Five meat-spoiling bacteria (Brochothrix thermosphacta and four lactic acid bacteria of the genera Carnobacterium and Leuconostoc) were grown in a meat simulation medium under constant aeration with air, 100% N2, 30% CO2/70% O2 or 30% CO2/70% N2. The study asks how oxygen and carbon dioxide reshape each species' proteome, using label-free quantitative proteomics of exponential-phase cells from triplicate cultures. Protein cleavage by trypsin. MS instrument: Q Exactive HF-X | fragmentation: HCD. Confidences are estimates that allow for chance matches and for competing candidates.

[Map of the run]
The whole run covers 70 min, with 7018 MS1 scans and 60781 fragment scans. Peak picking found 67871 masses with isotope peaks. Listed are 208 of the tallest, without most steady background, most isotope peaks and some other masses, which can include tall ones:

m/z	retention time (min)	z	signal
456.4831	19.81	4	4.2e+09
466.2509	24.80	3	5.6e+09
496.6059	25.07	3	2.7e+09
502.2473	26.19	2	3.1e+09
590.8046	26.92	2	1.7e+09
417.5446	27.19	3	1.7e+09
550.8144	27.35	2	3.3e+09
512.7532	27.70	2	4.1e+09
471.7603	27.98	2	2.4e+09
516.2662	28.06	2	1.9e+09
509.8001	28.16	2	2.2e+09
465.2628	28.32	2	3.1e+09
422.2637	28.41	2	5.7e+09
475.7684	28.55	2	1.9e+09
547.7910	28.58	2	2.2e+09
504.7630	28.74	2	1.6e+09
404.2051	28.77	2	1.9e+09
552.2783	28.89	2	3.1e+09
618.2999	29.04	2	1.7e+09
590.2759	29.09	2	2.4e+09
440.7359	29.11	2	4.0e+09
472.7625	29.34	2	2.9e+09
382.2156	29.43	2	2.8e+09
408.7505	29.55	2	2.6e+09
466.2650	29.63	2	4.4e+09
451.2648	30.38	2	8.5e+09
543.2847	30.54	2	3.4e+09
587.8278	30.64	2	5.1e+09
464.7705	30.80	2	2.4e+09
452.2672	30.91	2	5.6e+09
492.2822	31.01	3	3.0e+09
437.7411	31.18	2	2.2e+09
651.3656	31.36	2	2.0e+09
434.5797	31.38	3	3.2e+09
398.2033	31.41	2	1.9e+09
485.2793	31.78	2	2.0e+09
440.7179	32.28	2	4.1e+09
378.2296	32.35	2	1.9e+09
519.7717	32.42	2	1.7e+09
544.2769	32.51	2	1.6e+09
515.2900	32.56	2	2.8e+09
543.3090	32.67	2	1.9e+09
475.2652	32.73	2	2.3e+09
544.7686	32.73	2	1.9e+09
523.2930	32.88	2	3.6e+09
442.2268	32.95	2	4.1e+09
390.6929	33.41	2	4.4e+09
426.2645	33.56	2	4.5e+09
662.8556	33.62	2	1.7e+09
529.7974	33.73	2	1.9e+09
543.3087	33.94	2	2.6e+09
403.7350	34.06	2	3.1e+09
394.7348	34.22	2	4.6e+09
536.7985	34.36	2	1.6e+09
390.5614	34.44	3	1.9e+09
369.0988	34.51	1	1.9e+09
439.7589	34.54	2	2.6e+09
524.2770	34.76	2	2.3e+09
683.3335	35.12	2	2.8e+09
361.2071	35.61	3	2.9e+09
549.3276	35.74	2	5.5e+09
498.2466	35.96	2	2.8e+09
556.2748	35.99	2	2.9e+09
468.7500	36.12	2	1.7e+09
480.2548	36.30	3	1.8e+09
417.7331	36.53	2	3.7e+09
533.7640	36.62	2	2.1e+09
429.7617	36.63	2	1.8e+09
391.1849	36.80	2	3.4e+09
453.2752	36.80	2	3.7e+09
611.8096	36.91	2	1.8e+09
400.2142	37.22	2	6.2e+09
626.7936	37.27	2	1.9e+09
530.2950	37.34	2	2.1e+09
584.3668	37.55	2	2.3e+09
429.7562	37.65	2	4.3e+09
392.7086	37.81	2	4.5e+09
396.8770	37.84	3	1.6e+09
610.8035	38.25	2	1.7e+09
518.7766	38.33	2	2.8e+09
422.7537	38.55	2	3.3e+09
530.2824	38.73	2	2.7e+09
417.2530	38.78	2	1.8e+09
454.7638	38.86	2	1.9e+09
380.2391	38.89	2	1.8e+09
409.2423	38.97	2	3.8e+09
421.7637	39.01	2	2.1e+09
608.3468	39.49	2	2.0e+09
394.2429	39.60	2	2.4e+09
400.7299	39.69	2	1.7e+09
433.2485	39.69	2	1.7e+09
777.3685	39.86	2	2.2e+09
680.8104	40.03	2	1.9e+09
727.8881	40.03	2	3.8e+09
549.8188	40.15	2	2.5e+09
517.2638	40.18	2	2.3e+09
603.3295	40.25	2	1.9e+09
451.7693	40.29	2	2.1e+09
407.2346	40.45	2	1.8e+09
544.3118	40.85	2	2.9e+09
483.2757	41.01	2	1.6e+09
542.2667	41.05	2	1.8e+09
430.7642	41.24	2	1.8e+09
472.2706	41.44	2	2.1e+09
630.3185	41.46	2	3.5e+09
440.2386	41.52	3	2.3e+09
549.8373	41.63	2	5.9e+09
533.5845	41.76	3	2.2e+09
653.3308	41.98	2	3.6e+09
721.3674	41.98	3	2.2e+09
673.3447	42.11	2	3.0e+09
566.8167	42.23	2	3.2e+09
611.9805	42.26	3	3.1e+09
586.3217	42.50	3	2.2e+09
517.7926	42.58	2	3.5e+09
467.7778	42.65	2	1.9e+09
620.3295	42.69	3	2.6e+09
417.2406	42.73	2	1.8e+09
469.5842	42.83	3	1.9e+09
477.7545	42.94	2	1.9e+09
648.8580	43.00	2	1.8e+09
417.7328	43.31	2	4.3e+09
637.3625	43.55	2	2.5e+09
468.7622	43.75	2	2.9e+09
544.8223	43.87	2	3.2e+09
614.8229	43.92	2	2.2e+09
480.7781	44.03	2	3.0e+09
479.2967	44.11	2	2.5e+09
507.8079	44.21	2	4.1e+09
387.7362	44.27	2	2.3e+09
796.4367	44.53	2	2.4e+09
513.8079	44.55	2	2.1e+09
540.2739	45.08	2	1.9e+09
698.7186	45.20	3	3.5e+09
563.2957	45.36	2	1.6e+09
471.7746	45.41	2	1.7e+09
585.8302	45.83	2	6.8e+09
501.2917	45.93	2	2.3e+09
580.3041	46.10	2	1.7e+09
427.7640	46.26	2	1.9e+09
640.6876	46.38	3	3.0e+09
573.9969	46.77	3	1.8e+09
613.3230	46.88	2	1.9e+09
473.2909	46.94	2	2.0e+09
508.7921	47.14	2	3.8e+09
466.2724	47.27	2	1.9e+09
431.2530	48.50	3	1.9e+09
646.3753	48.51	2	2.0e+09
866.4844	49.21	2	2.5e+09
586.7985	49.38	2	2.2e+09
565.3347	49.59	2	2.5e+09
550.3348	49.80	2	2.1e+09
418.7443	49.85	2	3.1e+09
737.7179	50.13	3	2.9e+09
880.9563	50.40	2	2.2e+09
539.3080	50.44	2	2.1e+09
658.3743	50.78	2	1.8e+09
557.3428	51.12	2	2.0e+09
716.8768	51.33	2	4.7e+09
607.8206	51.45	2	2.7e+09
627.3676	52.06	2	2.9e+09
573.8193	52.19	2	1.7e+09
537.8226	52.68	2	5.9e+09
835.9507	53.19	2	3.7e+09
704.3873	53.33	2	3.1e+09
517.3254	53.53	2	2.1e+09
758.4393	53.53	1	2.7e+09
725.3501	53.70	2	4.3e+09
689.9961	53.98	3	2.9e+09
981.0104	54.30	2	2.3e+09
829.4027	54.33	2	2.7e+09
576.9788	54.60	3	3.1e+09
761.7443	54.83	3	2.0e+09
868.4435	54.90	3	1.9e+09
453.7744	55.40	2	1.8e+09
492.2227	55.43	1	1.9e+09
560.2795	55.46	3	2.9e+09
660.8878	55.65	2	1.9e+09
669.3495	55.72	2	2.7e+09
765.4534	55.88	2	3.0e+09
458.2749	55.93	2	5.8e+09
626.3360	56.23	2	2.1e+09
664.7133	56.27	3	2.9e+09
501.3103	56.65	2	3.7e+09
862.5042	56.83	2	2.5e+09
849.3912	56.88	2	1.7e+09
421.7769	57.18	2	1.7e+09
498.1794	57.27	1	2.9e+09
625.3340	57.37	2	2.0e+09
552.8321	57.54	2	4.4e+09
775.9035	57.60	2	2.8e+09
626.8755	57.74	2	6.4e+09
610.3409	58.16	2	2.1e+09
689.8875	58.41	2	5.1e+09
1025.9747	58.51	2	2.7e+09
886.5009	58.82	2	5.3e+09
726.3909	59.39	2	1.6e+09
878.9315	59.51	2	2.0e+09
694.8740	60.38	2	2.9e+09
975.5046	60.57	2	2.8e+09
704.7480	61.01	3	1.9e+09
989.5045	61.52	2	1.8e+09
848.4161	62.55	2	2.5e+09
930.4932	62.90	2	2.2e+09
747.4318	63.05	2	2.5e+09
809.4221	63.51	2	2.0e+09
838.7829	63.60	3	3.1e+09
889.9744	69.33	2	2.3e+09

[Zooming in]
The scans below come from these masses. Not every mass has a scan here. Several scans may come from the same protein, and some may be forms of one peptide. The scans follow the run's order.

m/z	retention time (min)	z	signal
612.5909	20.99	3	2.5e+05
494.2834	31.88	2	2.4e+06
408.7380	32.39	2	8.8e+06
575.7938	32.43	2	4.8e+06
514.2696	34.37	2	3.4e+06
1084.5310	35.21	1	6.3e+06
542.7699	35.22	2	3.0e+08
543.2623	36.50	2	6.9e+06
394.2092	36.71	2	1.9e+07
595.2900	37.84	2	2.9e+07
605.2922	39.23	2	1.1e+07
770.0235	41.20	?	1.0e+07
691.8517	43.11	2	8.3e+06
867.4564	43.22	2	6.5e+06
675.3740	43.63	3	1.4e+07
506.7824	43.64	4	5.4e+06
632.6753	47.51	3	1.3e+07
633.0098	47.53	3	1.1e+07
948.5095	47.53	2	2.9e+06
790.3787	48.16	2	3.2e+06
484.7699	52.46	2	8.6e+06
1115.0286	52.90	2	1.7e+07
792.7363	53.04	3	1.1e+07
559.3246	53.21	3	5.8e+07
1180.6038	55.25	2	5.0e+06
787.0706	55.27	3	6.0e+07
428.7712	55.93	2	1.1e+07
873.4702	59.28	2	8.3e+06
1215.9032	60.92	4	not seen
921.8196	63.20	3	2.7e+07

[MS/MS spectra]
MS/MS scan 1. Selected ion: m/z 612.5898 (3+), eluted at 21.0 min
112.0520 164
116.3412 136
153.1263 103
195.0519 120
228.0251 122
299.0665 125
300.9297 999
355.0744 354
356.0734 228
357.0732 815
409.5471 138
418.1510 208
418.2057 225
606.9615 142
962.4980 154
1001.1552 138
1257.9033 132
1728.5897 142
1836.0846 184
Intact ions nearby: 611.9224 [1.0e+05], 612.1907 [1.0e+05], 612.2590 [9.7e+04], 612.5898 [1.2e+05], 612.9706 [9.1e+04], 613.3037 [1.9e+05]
Fragment annotation: -
Interpretation: unidentified

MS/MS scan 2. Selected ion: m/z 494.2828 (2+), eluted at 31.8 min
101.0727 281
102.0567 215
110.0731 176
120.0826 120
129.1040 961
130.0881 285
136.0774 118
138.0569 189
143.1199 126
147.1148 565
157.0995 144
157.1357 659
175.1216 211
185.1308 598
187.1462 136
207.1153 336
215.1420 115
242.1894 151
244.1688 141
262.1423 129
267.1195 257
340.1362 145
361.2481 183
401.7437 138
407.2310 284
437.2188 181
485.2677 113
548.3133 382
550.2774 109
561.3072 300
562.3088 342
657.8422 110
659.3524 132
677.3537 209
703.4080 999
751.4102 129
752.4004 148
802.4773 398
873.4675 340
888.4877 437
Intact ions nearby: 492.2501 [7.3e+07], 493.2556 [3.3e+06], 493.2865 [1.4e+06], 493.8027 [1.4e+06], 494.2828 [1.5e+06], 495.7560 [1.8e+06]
Fragment annotation: y1-NH3+ (130.09), a2+ (143.12), y1+ (147.11), prec-H2O++ (485.27), y6+ (703.41)
Interpretation: GLNQLDSLK
Probability: 25%
Could also be: VDNAQVTIK 15%; other 60%
Another sequence also explains some of the peaks.
From: Helix-turn-helix transcriptional regulator (RAK27_01795, A0AAW9JP82, Carnobacterium maltaromaticum), if the peptide is right

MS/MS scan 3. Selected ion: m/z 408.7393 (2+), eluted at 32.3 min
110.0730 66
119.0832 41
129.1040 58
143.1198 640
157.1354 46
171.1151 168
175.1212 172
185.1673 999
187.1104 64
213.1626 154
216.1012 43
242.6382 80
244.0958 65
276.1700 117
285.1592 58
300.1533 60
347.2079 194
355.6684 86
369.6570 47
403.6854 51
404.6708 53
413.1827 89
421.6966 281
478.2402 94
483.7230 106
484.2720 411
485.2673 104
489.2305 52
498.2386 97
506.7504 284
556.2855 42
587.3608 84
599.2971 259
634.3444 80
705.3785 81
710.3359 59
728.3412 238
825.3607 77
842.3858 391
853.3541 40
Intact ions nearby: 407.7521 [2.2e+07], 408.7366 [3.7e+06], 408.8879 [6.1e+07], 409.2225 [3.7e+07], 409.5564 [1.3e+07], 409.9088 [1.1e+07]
Fragment annotation: y1+ (175.12), y5+ (587.36)
Interpretation: TQEIGIR
Probability: 90%
Could also be: none in contention
From: ABC transporter permease (KII88_04110, A0AB35FZ50)

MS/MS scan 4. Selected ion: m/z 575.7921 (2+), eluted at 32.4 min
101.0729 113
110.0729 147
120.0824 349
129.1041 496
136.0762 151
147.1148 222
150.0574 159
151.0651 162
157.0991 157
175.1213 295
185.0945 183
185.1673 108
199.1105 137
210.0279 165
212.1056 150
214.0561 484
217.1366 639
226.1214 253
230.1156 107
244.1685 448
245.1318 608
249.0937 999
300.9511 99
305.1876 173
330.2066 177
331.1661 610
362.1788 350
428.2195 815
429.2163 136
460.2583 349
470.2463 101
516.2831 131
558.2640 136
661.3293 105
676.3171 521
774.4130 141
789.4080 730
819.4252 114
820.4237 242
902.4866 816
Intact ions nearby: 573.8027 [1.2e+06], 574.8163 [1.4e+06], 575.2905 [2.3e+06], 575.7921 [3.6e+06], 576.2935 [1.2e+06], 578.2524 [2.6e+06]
Fragment annotation: -
Interpretation: not identified

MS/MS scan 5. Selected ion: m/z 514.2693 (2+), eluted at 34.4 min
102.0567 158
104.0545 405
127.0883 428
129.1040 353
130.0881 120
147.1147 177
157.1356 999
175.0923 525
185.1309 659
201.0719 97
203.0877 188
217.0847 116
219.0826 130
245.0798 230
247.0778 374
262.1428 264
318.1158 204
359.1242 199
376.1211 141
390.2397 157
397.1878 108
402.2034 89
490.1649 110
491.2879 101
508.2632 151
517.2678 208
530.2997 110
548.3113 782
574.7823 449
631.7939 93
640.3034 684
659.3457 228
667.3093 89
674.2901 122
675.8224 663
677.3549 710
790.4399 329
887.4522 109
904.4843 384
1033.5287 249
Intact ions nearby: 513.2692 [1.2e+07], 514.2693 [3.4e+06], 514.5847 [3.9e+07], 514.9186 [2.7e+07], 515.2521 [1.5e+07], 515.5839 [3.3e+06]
Fragment annotation: -
Interpretation: unassigned

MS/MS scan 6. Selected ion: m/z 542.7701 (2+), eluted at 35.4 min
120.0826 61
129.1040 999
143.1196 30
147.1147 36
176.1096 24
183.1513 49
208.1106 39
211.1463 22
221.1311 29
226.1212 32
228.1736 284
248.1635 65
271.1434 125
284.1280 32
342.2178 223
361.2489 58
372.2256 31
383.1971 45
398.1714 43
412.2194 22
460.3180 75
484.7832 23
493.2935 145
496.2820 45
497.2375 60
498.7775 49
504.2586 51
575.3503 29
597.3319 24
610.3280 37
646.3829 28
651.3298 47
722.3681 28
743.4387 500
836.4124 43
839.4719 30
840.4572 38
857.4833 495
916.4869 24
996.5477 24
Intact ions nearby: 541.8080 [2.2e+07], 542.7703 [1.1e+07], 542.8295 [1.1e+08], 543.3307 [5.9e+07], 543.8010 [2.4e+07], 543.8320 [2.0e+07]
Fragment annotation: immonium F (120.08), a2+ (221.13), y5+ (504.26), y6+ (651.33), y7+ (722.37), y8+ (836.41)
Interpretation: FTNAFGSNAR
Probability: 90%
Could also be: none in contention
From: Asp23/Gls24 family envelope stress response protein (KII88_09485, A0AB35G261)

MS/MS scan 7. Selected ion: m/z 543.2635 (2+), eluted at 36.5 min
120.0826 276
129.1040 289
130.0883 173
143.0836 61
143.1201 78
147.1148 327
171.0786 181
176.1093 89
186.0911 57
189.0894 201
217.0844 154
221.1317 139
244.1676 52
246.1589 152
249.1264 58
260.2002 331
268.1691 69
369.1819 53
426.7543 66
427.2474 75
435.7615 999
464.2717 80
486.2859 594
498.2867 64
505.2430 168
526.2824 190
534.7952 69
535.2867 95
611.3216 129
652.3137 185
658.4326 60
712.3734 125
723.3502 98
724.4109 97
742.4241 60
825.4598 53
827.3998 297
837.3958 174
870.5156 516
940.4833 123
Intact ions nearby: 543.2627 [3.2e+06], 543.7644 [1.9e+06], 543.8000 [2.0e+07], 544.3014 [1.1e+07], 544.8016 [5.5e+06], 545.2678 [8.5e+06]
Against scan 6, the neutral mass is about 0.99 Da heavier. Moved by the same mass: scan 6's y5+ to 505.24, y6+ to 652.31, y7+ to 723.35, y8+ to 837.40.
Fragment annotation: immonium F (120.08), a2+ (221.13), y2+ (246.16), b2+ (249.13), y5+ (505.24), y6+ (652.31), y7+ (723.35), y8+ (837.40)
Interpretation: FTNAFGSN[Deamidated]AR
Probability: 85%
Could also be: other 15%
From: Asp23/Gls24 family envelope stress response protein (KII88_09485, A0AB35G261)

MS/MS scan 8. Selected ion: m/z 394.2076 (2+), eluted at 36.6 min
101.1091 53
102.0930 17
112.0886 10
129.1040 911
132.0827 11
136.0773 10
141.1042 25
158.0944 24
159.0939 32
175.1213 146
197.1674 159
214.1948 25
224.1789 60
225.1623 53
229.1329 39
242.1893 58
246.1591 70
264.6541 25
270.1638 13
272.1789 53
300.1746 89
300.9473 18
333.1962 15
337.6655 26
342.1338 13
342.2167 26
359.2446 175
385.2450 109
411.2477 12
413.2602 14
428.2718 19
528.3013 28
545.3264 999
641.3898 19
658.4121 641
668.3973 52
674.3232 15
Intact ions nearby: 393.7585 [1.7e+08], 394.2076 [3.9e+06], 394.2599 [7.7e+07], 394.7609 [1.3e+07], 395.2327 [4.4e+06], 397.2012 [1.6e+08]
Fragment annotation: -
Interpretation: no confident match

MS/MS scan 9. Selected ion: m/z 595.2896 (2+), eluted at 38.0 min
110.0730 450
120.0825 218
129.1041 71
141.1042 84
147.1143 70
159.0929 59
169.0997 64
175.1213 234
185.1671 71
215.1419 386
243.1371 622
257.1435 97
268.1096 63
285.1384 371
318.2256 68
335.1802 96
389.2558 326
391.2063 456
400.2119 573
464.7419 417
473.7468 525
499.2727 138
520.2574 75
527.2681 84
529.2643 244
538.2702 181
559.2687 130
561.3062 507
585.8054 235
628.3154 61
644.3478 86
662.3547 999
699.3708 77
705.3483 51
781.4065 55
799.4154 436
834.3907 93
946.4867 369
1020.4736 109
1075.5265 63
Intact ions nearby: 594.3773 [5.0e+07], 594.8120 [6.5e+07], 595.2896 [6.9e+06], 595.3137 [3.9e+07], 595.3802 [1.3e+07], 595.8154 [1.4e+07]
Fragment annotation: y1-H2O+ (129.10), a2+ (141.10), y1+ (147.11), immonium W (159.09), b2+ (169.10), y9++ (559.27), y6+ (705.35), y7+ (834.39), y8+ (1020.47)
Interpretation: APWEVNDETK picked at isotope +1
Probability: 85%
Could also be: other 15%
From: Peptide deformylase (def, A0AB35FWN7)

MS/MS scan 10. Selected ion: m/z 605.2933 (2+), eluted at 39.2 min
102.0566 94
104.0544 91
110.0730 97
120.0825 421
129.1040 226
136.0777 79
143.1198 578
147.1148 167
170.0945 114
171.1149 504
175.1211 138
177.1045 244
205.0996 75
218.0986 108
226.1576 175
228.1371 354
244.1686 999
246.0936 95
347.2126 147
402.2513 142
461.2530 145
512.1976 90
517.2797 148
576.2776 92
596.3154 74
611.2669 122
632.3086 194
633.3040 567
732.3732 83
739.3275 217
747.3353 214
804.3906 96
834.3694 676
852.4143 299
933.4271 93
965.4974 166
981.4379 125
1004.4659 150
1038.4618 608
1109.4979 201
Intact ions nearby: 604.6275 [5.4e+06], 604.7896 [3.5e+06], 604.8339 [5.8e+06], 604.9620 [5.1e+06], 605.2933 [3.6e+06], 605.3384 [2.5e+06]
Fragment annotation: immonium F (120.08), a2+ (143.12), b2+ (171.11), y1+ (175.12), GF-CO internal (177.10), GF internal (205.10), b3+ (228.14), y3+ (402.25), y4+ (517.28), y5+ (632.31), y6+ (747.34), y7+ (834.37), y8+ (981.44), y9+ (1038.46), y10+ (1109.50)
Interpretation: VAGFSDDDLNR picked at isotope +1
Probability: 99%
Could also be: none in contention
From: ABC transporter permease (KII88_04110, A0AB35FZ50)

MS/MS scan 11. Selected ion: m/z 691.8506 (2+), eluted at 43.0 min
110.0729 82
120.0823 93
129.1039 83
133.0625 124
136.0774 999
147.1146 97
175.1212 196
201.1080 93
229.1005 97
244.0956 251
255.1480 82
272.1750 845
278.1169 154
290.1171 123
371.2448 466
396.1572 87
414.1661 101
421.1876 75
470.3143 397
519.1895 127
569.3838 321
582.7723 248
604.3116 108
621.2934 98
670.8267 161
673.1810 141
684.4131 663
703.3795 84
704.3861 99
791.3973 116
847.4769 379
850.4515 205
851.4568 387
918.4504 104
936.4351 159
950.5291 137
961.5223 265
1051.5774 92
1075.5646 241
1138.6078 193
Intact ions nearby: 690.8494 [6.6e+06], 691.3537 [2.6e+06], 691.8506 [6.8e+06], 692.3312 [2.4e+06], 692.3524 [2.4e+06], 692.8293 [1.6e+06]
Fragment annotation: immonium Y (136.08), y1+ (175.12), y2-NH3+ (255.15), y2+ (272.18), YN internal (278.12), b3-H2O+ (290.12), y3+ (371.24), y4+ (470.31), b5-NH3+ (519.19), y5+ (569.38), y6+ (684.41), y7+ (847.48), y8+ (961.52), y9+ (1075.56)
Interpretation: GSYNNYDVVVPR
Probability: 99%
Could also be: none in contention
From: ABC transporter permease (KII88_04110, A0AB35FZ50)

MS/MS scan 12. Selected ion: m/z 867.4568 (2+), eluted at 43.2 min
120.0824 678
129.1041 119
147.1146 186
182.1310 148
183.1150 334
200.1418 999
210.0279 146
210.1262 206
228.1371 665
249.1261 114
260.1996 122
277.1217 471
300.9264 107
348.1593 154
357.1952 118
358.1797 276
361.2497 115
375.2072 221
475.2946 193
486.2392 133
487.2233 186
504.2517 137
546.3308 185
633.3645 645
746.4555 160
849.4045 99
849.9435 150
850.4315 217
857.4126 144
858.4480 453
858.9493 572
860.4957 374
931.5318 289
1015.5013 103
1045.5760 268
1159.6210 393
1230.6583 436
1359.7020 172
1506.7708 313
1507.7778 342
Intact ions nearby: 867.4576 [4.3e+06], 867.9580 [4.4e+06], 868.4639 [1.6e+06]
Fragment annotation: immonium F (120.08), y1-H2O+ (129.10), y1+ (147.11), a2+ (200.14), b2-H2O+ (210.13), b2+ (228.14), FE-CO internal (249.13), y2+ (260.20), FE internal (277.12), FEA internal (348.16), b3-H2O+ (357.20), b3-NH3+ (358.18), y3+ (361.25), b3+ (375.21), y4+ (475.29), b4-H2O+ (486.24), b4-NH3+ (487.22), b4+ (504.25), y5+ (546.33), y6+ (633.36), y7+ (746.46), prec-H2O++ (858.45), prec-NH3++ (858.95), y8+ (860.50), y9+ (931.53), y10+ (1045.58), y11+ (1159.62), y12+ (1230.66), y13+ (1359.70), y14+ (1506.77), y14+ M+1 (1507.78)
Interpretation: QVFEANNANISANTLK
Probability: 99%
Could also be: none in contention
From: ABC transporter permease (KII88_04110, A0AB35FZ50)

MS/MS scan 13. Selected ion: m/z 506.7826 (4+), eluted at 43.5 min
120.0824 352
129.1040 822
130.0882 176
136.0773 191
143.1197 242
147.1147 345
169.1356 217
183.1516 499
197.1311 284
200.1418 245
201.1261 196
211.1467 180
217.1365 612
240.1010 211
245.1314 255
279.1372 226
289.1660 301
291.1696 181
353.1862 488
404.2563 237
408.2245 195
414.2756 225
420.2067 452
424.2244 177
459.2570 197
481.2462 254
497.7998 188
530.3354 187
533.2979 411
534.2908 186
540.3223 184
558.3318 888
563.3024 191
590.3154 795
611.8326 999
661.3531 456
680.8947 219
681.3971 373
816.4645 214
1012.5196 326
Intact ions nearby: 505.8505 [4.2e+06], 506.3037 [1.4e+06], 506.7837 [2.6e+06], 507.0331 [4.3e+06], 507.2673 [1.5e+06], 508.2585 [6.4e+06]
Fragment annotation: immonium F (120.08), y1-H2O+ (129.10), y1-NH3+ (130.09), y1+ (147.11), y2-H2O+ (200.14), y2-NH3+ (201.13), y11+++ (408.22), b5+ (459.26), b10-H2O++ (497.80), y5+ (530.34), b6-H2O+ (540.32), b6+ (558.33), y10++ (563.30), y11++ (611.83), y9+ (1012.52)
Interpretation: KTAASVPFPLSEEHAQLAK
Probability: 90%
Could also be: none in contention
From: Peptide deformylase (def, A0AB35FWN7)

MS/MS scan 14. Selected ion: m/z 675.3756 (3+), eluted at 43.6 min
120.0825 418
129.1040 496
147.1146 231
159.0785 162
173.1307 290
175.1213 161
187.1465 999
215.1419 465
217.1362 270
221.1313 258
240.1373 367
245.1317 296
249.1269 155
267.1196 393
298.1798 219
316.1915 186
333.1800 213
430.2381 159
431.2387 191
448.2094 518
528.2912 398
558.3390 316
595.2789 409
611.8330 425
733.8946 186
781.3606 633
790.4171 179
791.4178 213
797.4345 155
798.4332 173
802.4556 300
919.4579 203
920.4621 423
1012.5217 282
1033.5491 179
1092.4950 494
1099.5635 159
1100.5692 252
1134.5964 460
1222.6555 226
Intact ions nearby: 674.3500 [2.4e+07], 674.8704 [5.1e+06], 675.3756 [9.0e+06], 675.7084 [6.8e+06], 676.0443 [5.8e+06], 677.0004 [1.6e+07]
Same neutral mass as scan 13, in a different charge state and at about the same time. The peaks in common include scan 13's y1+, y9+ and y11++.
Fragment annotation: immonium F (120.08), y1-H2O+ (129.10), y1+ (147.11), b5-H2O++ (221.13), y11++ (611.83), y13++ (733.89), b8+ (802.46), y9+ (1012.52), y11+ (1222.66)
Interpretation: KTAASVPFPLSEEHAQLAK
Probability: 60%
Could also be: other 40%
From: Peptide deformylase (def, A0AB35FWN7), if the peptide is right

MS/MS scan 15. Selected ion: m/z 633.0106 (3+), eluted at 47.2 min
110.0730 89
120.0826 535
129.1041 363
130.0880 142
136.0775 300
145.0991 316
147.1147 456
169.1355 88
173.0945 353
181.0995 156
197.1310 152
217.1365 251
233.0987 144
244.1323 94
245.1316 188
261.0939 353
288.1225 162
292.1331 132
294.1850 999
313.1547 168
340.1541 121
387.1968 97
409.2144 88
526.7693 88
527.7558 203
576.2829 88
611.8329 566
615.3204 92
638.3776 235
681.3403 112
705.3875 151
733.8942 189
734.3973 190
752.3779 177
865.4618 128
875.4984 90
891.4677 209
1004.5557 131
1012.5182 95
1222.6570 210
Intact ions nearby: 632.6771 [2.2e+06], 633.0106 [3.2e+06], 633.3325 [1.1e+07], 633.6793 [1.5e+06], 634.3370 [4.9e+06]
Fragment annotation: immonium H (110.07), immonium F (120.08), y1-H2O+ (129.10), y1-NH3+ (130.09), a2+ (145.10), y1+ (147.11), b2+ (173.09), b3+ (244.13), b4-H2O+ (313.15), y11++ (611.83), y13++ (733.89), y13++ M+1 (734.40), y9+ (1012.52), y11+ (1222.66)
Interpretation: TAASVPFPLSEEHAQLAK picked at isotope +1
Probability: 90%
Could also be: none in contention
From: Peptide deformylase (def, A0AB35FWN7)

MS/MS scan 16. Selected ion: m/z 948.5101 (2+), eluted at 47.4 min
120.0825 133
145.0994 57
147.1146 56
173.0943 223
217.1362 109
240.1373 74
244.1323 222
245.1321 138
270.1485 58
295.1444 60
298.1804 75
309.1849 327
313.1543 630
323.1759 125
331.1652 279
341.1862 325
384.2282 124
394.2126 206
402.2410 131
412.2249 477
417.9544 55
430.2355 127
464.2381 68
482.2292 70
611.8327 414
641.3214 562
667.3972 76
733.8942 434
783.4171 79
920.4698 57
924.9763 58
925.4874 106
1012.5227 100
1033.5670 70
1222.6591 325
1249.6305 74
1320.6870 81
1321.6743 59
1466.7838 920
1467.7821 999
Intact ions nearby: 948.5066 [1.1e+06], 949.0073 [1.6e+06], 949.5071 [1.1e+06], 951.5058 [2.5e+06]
Compared with scan 13, the neutral mass is about 128.10 Da lighter. Recurring here: that scan's y1+, y9+ and y11++. Shifted by that mass: that scan's b5+ to 331.17 (b4+ here), b6+ to 430.24 (b5+ here).
Fragment annotation: immonium F (120.08), a2+ (145.10), y1+ (147.11), b2+ (173.09), PF-CO internal (217.14), b3+ (244.13), PF internal (245.13), PLS internal (298.18), b4-H2O+ (313.15), b4+ (331.17), AQLA internal (384.23), a5+ (402.24), b5-H2O+ (412.22), b5+ (430.24), y11++ (611.83), y6+ (667.40), y13++ (733.89), y8+ (925.49), y9+ (1012.52), y11+ (1222.66), y13+ (1466.78), y13+ M+1 (1467.78)
Interpretation: TAASVPFPLSEEHAQLAK
Probability: 99%
Could also be: none in contention
From: Peptide deformylase (def, A0AB35FWN7)

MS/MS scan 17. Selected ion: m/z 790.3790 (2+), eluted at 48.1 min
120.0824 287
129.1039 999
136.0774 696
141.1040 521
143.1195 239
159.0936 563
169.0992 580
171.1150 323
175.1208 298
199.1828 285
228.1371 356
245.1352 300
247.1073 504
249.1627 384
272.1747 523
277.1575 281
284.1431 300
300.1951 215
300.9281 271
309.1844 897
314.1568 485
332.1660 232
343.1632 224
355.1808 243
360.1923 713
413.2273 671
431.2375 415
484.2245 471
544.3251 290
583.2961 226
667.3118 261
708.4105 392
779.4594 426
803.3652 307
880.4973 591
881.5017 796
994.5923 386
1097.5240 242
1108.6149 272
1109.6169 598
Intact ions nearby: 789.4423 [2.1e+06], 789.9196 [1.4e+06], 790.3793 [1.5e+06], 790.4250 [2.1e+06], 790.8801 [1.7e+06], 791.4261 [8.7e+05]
Fragment annotation: immonium Y (136.08), a2+ (141.10), immonium W (159.09), b2+ (169.10), b3+ (355.18), b4+ (484.22), b5+ (583.30), b11++ (667.31)
Interpretation: APWEVNDETKYID
Probability: 90%
Could also be: none in contention
From: Peptide deformylase (def, A0AB35FWN7)
Another precursor seems to contribute: VADGQDLTAGSIIYR, 2+, precursor 789.91. Ions: b2+ (171.12), y1+ (175.12), b4+ (343.16), y6+ (708.41), y8+ (880.50), y10+ (1108.61)

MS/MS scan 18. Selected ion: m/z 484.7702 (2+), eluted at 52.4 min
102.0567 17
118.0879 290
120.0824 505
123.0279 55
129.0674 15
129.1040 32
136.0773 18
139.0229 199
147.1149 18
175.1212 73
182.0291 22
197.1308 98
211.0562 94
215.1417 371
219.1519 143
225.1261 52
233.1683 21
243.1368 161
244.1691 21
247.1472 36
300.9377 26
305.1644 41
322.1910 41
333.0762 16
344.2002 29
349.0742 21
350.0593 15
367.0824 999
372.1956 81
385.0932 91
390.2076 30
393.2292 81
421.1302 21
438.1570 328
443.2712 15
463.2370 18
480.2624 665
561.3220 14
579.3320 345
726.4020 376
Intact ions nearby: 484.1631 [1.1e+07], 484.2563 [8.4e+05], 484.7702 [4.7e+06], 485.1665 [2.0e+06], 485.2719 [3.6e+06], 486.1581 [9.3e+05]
Fragment annotation: a1+ (102.06), immonium F (120.08), y1+ (175.12), a2+ (215.14), FV-CO internal (219.15), b2-H2O+ (225.13), b2+ (243.14), FV internal (247.15), y2-NH3+ (305.16), y2+ (322.19), b3-H2O+ (372.20), b3+ (390.21), y3+ (393.23), y4-NH3+ (463.24), y4+ (480.26), y5-H2O+ (561.32), y5+ (579.33), y6+ (726.40)
Interpretation: ELFVSAFR
Probability: 99%
Could also be: none in contention
From: ABC transporter permease (KII88_04110, A0AB35FZ50)

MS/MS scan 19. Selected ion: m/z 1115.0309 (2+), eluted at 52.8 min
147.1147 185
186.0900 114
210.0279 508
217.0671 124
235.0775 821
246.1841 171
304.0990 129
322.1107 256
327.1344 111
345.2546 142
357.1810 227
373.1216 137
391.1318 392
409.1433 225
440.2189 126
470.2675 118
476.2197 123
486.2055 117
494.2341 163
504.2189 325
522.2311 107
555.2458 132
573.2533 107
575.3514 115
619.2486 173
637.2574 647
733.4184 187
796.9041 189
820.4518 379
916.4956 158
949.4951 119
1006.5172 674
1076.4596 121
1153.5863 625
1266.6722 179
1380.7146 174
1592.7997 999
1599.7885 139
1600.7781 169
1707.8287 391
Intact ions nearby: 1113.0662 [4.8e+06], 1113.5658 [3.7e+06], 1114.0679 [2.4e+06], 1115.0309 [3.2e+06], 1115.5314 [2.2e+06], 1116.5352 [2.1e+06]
Fragment annotation: y1+ (147.11), b2-H2O+ (217.07), b2+ (235.08), y2+ (246.18), b3-H2O+ (304.10), b3+ (322.11), PDN internal (327.13), y3+ (345.25), b4-H2O+ (391.13), b4+ (409.14), PDNL internal (440.22), a5+ (494.23), b5-H2O+ (504.22), b5+ (522.23), y5+ (575.35), b6-H2O+ (619.25), b6+ (637.26), y7+ (733.42), y15++ (796.90), y8+ (820.45), y9+ (949.50), y10+ (1006.52), b10+ (1076.46), y11+ (1153.59), y12+ (1266.67), y13+ (1380.71), y15+ (1592.80), y16+ (1707.83)
Interpretation: M[Oxidation]SSSIDPDNLFGESGTTEVVK
Probability: 99%
Could also be: none in contention
From: Asp23/Gls24 family envelope stress response protein (KII88_09485, A0AB35G261)

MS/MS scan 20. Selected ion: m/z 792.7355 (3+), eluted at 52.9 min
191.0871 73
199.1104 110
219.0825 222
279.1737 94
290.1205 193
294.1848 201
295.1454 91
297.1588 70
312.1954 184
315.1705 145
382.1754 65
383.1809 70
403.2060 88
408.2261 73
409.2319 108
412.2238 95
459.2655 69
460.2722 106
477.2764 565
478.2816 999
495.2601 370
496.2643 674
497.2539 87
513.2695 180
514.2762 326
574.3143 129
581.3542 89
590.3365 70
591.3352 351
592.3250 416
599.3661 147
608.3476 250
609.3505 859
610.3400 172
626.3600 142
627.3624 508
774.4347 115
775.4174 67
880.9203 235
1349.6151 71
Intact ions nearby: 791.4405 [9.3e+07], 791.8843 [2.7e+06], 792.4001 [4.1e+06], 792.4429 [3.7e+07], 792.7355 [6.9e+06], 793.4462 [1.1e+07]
Fragment annotation: a2+ (191.09), b2+ (219.08), b3+ (290.12), y2+ (294.18), b4+ (403.21), y15++ (880.92), y11+ (1349.62)
Interpretation: M[Oxidation]AAILVPSLNPHESDETPYFK picked at isotope +1
Probability: 75%
Could also be: other 25%
From: Peptide deformylase (def, A0AB35FWN7), if the peptide is right

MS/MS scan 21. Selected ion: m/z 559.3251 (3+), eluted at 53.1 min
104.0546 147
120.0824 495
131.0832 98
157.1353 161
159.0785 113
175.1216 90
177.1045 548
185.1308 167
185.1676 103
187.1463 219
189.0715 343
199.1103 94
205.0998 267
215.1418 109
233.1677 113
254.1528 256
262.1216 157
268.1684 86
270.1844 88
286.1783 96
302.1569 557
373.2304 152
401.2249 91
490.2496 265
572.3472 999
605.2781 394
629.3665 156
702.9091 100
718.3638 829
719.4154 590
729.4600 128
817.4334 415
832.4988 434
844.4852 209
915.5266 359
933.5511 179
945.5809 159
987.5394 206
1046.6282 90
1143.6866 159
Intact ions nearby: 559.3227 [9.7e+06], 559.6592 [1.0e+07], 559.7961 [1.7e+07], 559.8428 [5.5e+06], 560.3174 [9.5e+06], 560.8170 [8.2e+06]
Fragment annotation: immonium F (120.08), a2+ (131.08), b2+ (159.08), y1+ (175.12), b3-H2O+ (254.15), b4-H2O+ (401.22), y10++ (572.35), y11++ (629.37), y12++ (702.91), y6+ (719.42), y7+ (832.50), y8+ (945.58), y9+ (1046.63), y10+ (1143.69)
Interpretation: GTIFNPTIISESIKR
Probability: 99%
Could also be: none in contention
From: Peptide deformylase (def, A0AB35FWN7)
Another precursor seems to contribute: MGLVLDMSPR, 2+, precursor 559.80. Ions: b2+ (189.07), b3+ (302.16), y4+ (490.25), y5+ (605.28), y6+ (718.36), y7+ (817.43), y9+ (987.54)

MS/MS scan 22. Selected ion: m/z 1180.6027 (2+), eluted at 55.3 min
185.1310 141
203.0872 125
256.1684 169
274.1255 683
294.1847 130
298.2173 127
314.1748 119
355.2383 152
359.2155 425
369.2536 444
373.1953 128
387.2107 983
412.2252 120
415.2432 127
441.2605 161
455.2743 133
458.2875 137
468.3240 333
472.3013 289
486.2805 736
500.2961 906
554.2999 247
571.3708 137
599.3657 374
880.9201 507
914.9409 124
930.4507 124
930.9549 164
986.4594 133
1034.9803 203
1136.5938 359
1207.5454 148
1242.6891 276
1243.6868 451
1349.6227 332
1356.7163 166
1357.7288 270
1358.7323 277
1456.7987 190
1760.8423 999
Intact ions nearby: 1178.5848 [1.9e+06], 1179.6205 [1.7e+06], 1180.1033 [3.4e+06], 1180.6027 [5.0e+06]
Fragment annotation: AI internal (185.13), b2+ (203.09), AAI internal (256.17), b3+ (274.13), y2+ (294.18), AIL internal (298.22), a4+ (359.22), AAIL internal (369.25), b4+ (387.21), PSLN internal (412.23), a5+ (472.30), b5+ (500.30), y4+ (554.30), a6+ (571.37), b6+ (599.37), y15++ (880.92), y16++ (930.45), y16++ M+1 (930.95), y8+ (986.46), y11+ (1349.62), b13-NH3+ (1356.72), b13-NH3+ M+1 (1357.73), b13-NH3+ M+2 (1358.73), y15+ (1760.84)
Interpretation: MAAILVPSLNPHESDETPYFK picked at isotope +1
Probability: 90%
Could also be: none in contention
From: Peptide deformylase (def, A0AB35FWN7)

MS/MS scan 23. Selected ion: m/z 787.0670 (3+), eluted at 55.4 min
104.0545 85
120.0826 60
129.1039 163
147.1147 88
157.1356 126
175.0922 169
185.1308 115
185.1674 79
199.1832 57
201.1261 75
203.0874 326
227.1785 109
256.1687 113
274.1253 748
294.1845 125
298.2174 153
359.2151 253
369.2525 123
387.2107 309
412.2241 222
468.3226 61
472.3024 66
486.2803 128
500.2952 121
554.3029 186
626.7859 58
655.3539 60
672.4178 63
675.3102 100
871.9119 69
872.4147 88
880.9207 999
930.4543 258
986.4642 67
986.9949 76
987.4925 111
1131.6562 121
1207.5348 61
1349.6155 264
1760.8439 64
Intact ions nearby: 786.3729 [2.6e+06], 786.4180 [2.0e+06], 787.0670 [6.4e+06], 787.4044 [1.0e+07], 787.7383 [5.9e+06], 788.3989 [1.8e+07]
Fragment annotation: immonium M (104.05), immonium F (120.08), y1-H2O+ (129.10), y1+ (147.11), AI-CO internal (157.14), a2+ (175.09), AI internal (185.13), IL-CO internal (199.18), SL internal (201.13), b2+ (203.09), IL internal (227.18), AAI internal (256.17), b3+ (274.13), y2+ (294.18), AIL internal (298.22), a4+ (359.22), AAIL internal (369.25), b4+ (387.21), PSLN internal (412.22), a5+ (472.30), b5+ (500.30), y4+ (554.30), y10++ (626.79), y5+ (655.35), y11++ (675.31), y15-H2O++ (871.91), y15-NH3++ (872.41), y15++ (880.92), y16++ (930.45), y8+ (986.46), y17++ (986.99), y17++ M+1 (987.49), y11+ (1349.62), y15+ (1760.84)
Interpretation: MAAILVPSLNPHESDETPYFK
Probability: 99%
Could also be: none in contention
From: Peptide deformylase (def, A0AB35FWN7)

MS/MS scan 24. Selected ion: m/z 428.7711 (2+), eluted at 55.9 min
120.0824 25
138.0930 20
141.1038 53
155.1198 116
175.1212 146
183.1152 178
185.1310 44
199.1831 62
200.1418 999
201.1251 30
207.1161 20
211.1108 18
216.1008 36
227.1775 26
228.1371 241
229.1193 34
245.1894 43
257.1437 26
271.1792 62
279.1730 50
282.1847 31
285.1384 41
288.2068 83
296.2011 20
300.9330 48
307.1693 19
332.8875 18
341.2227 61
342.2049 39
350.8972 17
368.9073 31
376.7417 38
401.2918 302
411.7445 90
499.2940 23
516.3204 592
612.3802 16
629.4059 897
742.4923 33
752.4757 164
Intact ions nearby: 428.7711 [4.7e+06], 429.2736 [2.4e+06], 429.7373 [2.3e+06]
Fragment annotation: y1+ (175.12), LI-CO internal (199.18), a2+ (200.14), ID-CO internal (201.13), b2-NH3+ (211.11), LI internal (227.18), b2+ (228.14), ID internal (229.12), y2-NH3+ (271.18), y2+ (288.21), b3+ (341.22), LID internal (342.20), y3+ (401.29), y4-NH3+ (499.29), y4+ (516.32), y5-NH3+ (612.38), y5+ (629.41), y6+ (742.49)
Interpretation: NLIDILR
Probability: 99%
Could also be: none in contention
From: ABC transporter permease (KII88_04110, A0AB35FZ50)

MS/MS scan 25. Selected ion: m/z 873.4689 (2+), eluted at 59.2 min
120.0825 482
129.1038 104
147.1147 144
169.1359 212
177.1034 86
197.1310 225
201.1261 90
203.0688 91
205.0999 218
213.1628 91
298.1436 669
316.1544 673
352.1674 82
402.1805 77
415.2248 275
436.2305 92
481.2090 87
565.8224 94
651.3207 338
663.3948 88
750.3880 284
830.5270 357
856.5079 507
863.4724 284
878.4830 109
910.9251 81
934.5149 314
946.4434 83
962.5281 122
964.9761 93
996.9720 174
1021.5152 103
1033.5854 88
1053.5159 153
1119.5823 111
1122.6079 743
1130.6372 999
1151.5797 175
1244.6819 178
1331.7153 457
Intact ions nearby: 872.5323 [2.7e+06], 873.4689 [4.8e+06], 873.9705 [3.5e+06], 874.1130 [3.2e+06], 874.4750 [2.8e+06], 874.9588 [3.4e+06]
Fragment annotation: y1-H2O+ (129.10), y1+ (147.11), PV-CO internal (169.14), PV internal (197.13), y2-NH3+ (201.13), b2+ (203.07), LV internal (213.16), b3-H2O+ (298.14), b3+ (316.15), b4+ (415.22), y4+ (436.23), y11++ (565.82), y6+ (651.32), y7+ (750.39), y8+ (863.47), y9+ (934.51), y10+ (1033.59), y11+ (1130.64), y12+ (1244.68), y13+ (1331.72)
Interpretation: DSLVSNPVALVSQSMAK
Probability: 99%
Could also be: none in contention
From: ABC transporter permease (KII88_04110, A0AB35FZ50)
Another precursor seems to contribute: GFFGSQPFSQANAFLK, 2+, precursor 873.45. Ions: b2+ (205.10), b3+ (352.17), y6+ (663.39), y8+ (878.48), y10+ (1122.61)

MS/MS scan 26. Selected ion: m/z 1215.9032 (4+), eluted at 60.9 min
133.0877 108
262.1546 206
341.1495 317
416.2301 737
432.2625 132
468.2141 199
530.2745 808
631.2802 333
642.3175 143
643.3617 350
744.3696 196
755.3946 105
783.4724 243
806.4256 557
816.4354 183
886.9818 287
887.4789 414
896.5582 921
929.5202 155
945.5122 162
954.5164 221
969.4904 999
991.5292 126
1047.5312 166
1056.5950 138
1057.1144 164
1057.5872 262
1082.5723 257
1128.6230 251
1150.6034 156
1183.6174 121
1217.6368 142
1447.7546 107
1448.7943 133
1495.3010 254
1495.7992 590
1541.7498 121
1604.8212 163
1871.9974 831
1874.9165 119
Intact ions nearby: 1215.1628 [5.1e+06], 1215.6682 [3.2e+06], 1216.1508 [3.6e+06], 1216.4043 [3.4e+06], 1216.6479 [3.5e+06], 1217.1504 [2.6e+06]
Fragment annotation: -
Interpretation: unidentified

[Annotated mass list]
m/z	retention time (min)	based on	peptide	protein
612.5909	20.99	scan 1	no label	-
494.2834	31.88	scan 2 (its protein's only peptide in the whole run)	GLNQLDSLK (only a guess)	Helix-turn-helix transcriptional regulator (A0AAW9JP82), if the peptide is right (rests on one peptide)
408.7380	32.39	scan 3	TQEIGIR	ABC transporter permease (A0AB35FZ50)
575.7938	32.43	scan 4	no label	-
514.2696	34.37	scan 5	no label	-
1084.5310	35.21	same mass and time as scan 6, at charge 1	FTNAFGSNAR	Asp23/Gls24 family envelope stress response protein (A0AB35G261)
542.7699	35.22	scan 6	FTNAFGSNAR	Asp23/Gls24 family envelope stress response protein (A0AB35G261)
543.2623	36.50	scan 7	FTNAFGSN[Deamidated]AR	Asp23/Gls24 family envelope stress response protein (A0AB35G261)
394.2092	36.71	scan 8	no label	-
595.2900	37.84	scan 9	APWEVNDETK picked at isotope +1	def
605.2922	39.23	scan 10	VAGFSDDDLNR picked at isotope +1	ABC transporter permease (A0AB35FZ50)
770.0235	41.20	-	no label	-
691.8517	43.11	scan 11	GSYNNYDVVVPR	ABC transporter permease (A0AB35FZ50)
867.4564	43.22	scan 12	QVFEANNANISANTLK	ABC transporter permease (A0AB35FZ50)
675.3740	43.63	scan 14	KTAASVPFPLSEEHAQLAK (uncertain)	def, if the peptide is right
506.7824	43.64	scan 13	KTAASVPFPLSEEHAQLAK	def
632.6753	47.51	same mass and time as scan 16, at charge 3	TAASVPFPLSEEHAQLAK	def
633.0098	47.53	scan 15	TAASVPFPLSEEHAQLAK picked at isotope +1	def
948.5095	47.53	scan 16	TAASVPFPLSEEHAQLAK	def
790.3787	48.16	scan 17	APWEVNDETKYID	def
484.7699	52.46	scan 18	ELFVSAFR	ABC transporter permease (A0AB35FZ50)
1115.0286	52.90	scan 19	M[Oxidation]SSSIDPDNLFGESGTTEVVK	Asp23/Gls24 family envelope stress response protein (A0AB35G261)
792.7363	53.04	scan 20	M[Oxidation]AAILVPSLNPHESDETPYFK picked at isotope +1 (uncertain)	def, if the peptide is right
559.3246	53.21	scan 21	GTIFNPTIISESIKR	def
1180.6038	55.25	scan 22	MAAILVPSLNPHESDETPYFK picked at isotope +1	def
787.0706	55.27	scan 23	MAAILVPSLNPHESDETPYFK	def
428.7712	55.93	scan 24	NLIDILR	ABC transporter permease (A0AB35FZ50)
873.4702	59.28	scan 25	DSLVSNPVALVSQSMAK	ABC transporter permease (A0AB35FZ50)
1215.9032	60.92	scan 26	no label	-
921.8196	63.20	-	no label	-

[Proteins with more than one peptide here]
- Scans 3, 10, 11, 12, 18, 24 and 25: 7 peptides of ABC transporter permease (KII88_04110, A0AB35FZ50). These scans cover residues 5-12, 75-85, 141-157, 191-218, 300-306 and 387-393 of its 393 residues.
- Scans 6, 7 and 19: 2 peptides of Asp23/Gls24 family envelope stress response protein (KII88_09485, A0AB35G261). These scans cover residues 60-69 and 134-154 of its 154 residues.
- Scans 9, 13, 15, 16, 17, 21, 22 and 23: 6 peptides of Peptide deformylase (def, A0AB35FWN7). These scans cover residues 20-38, 75-110 and 180-192 of its 192 residues. Scans 14 and 20 may belong here too.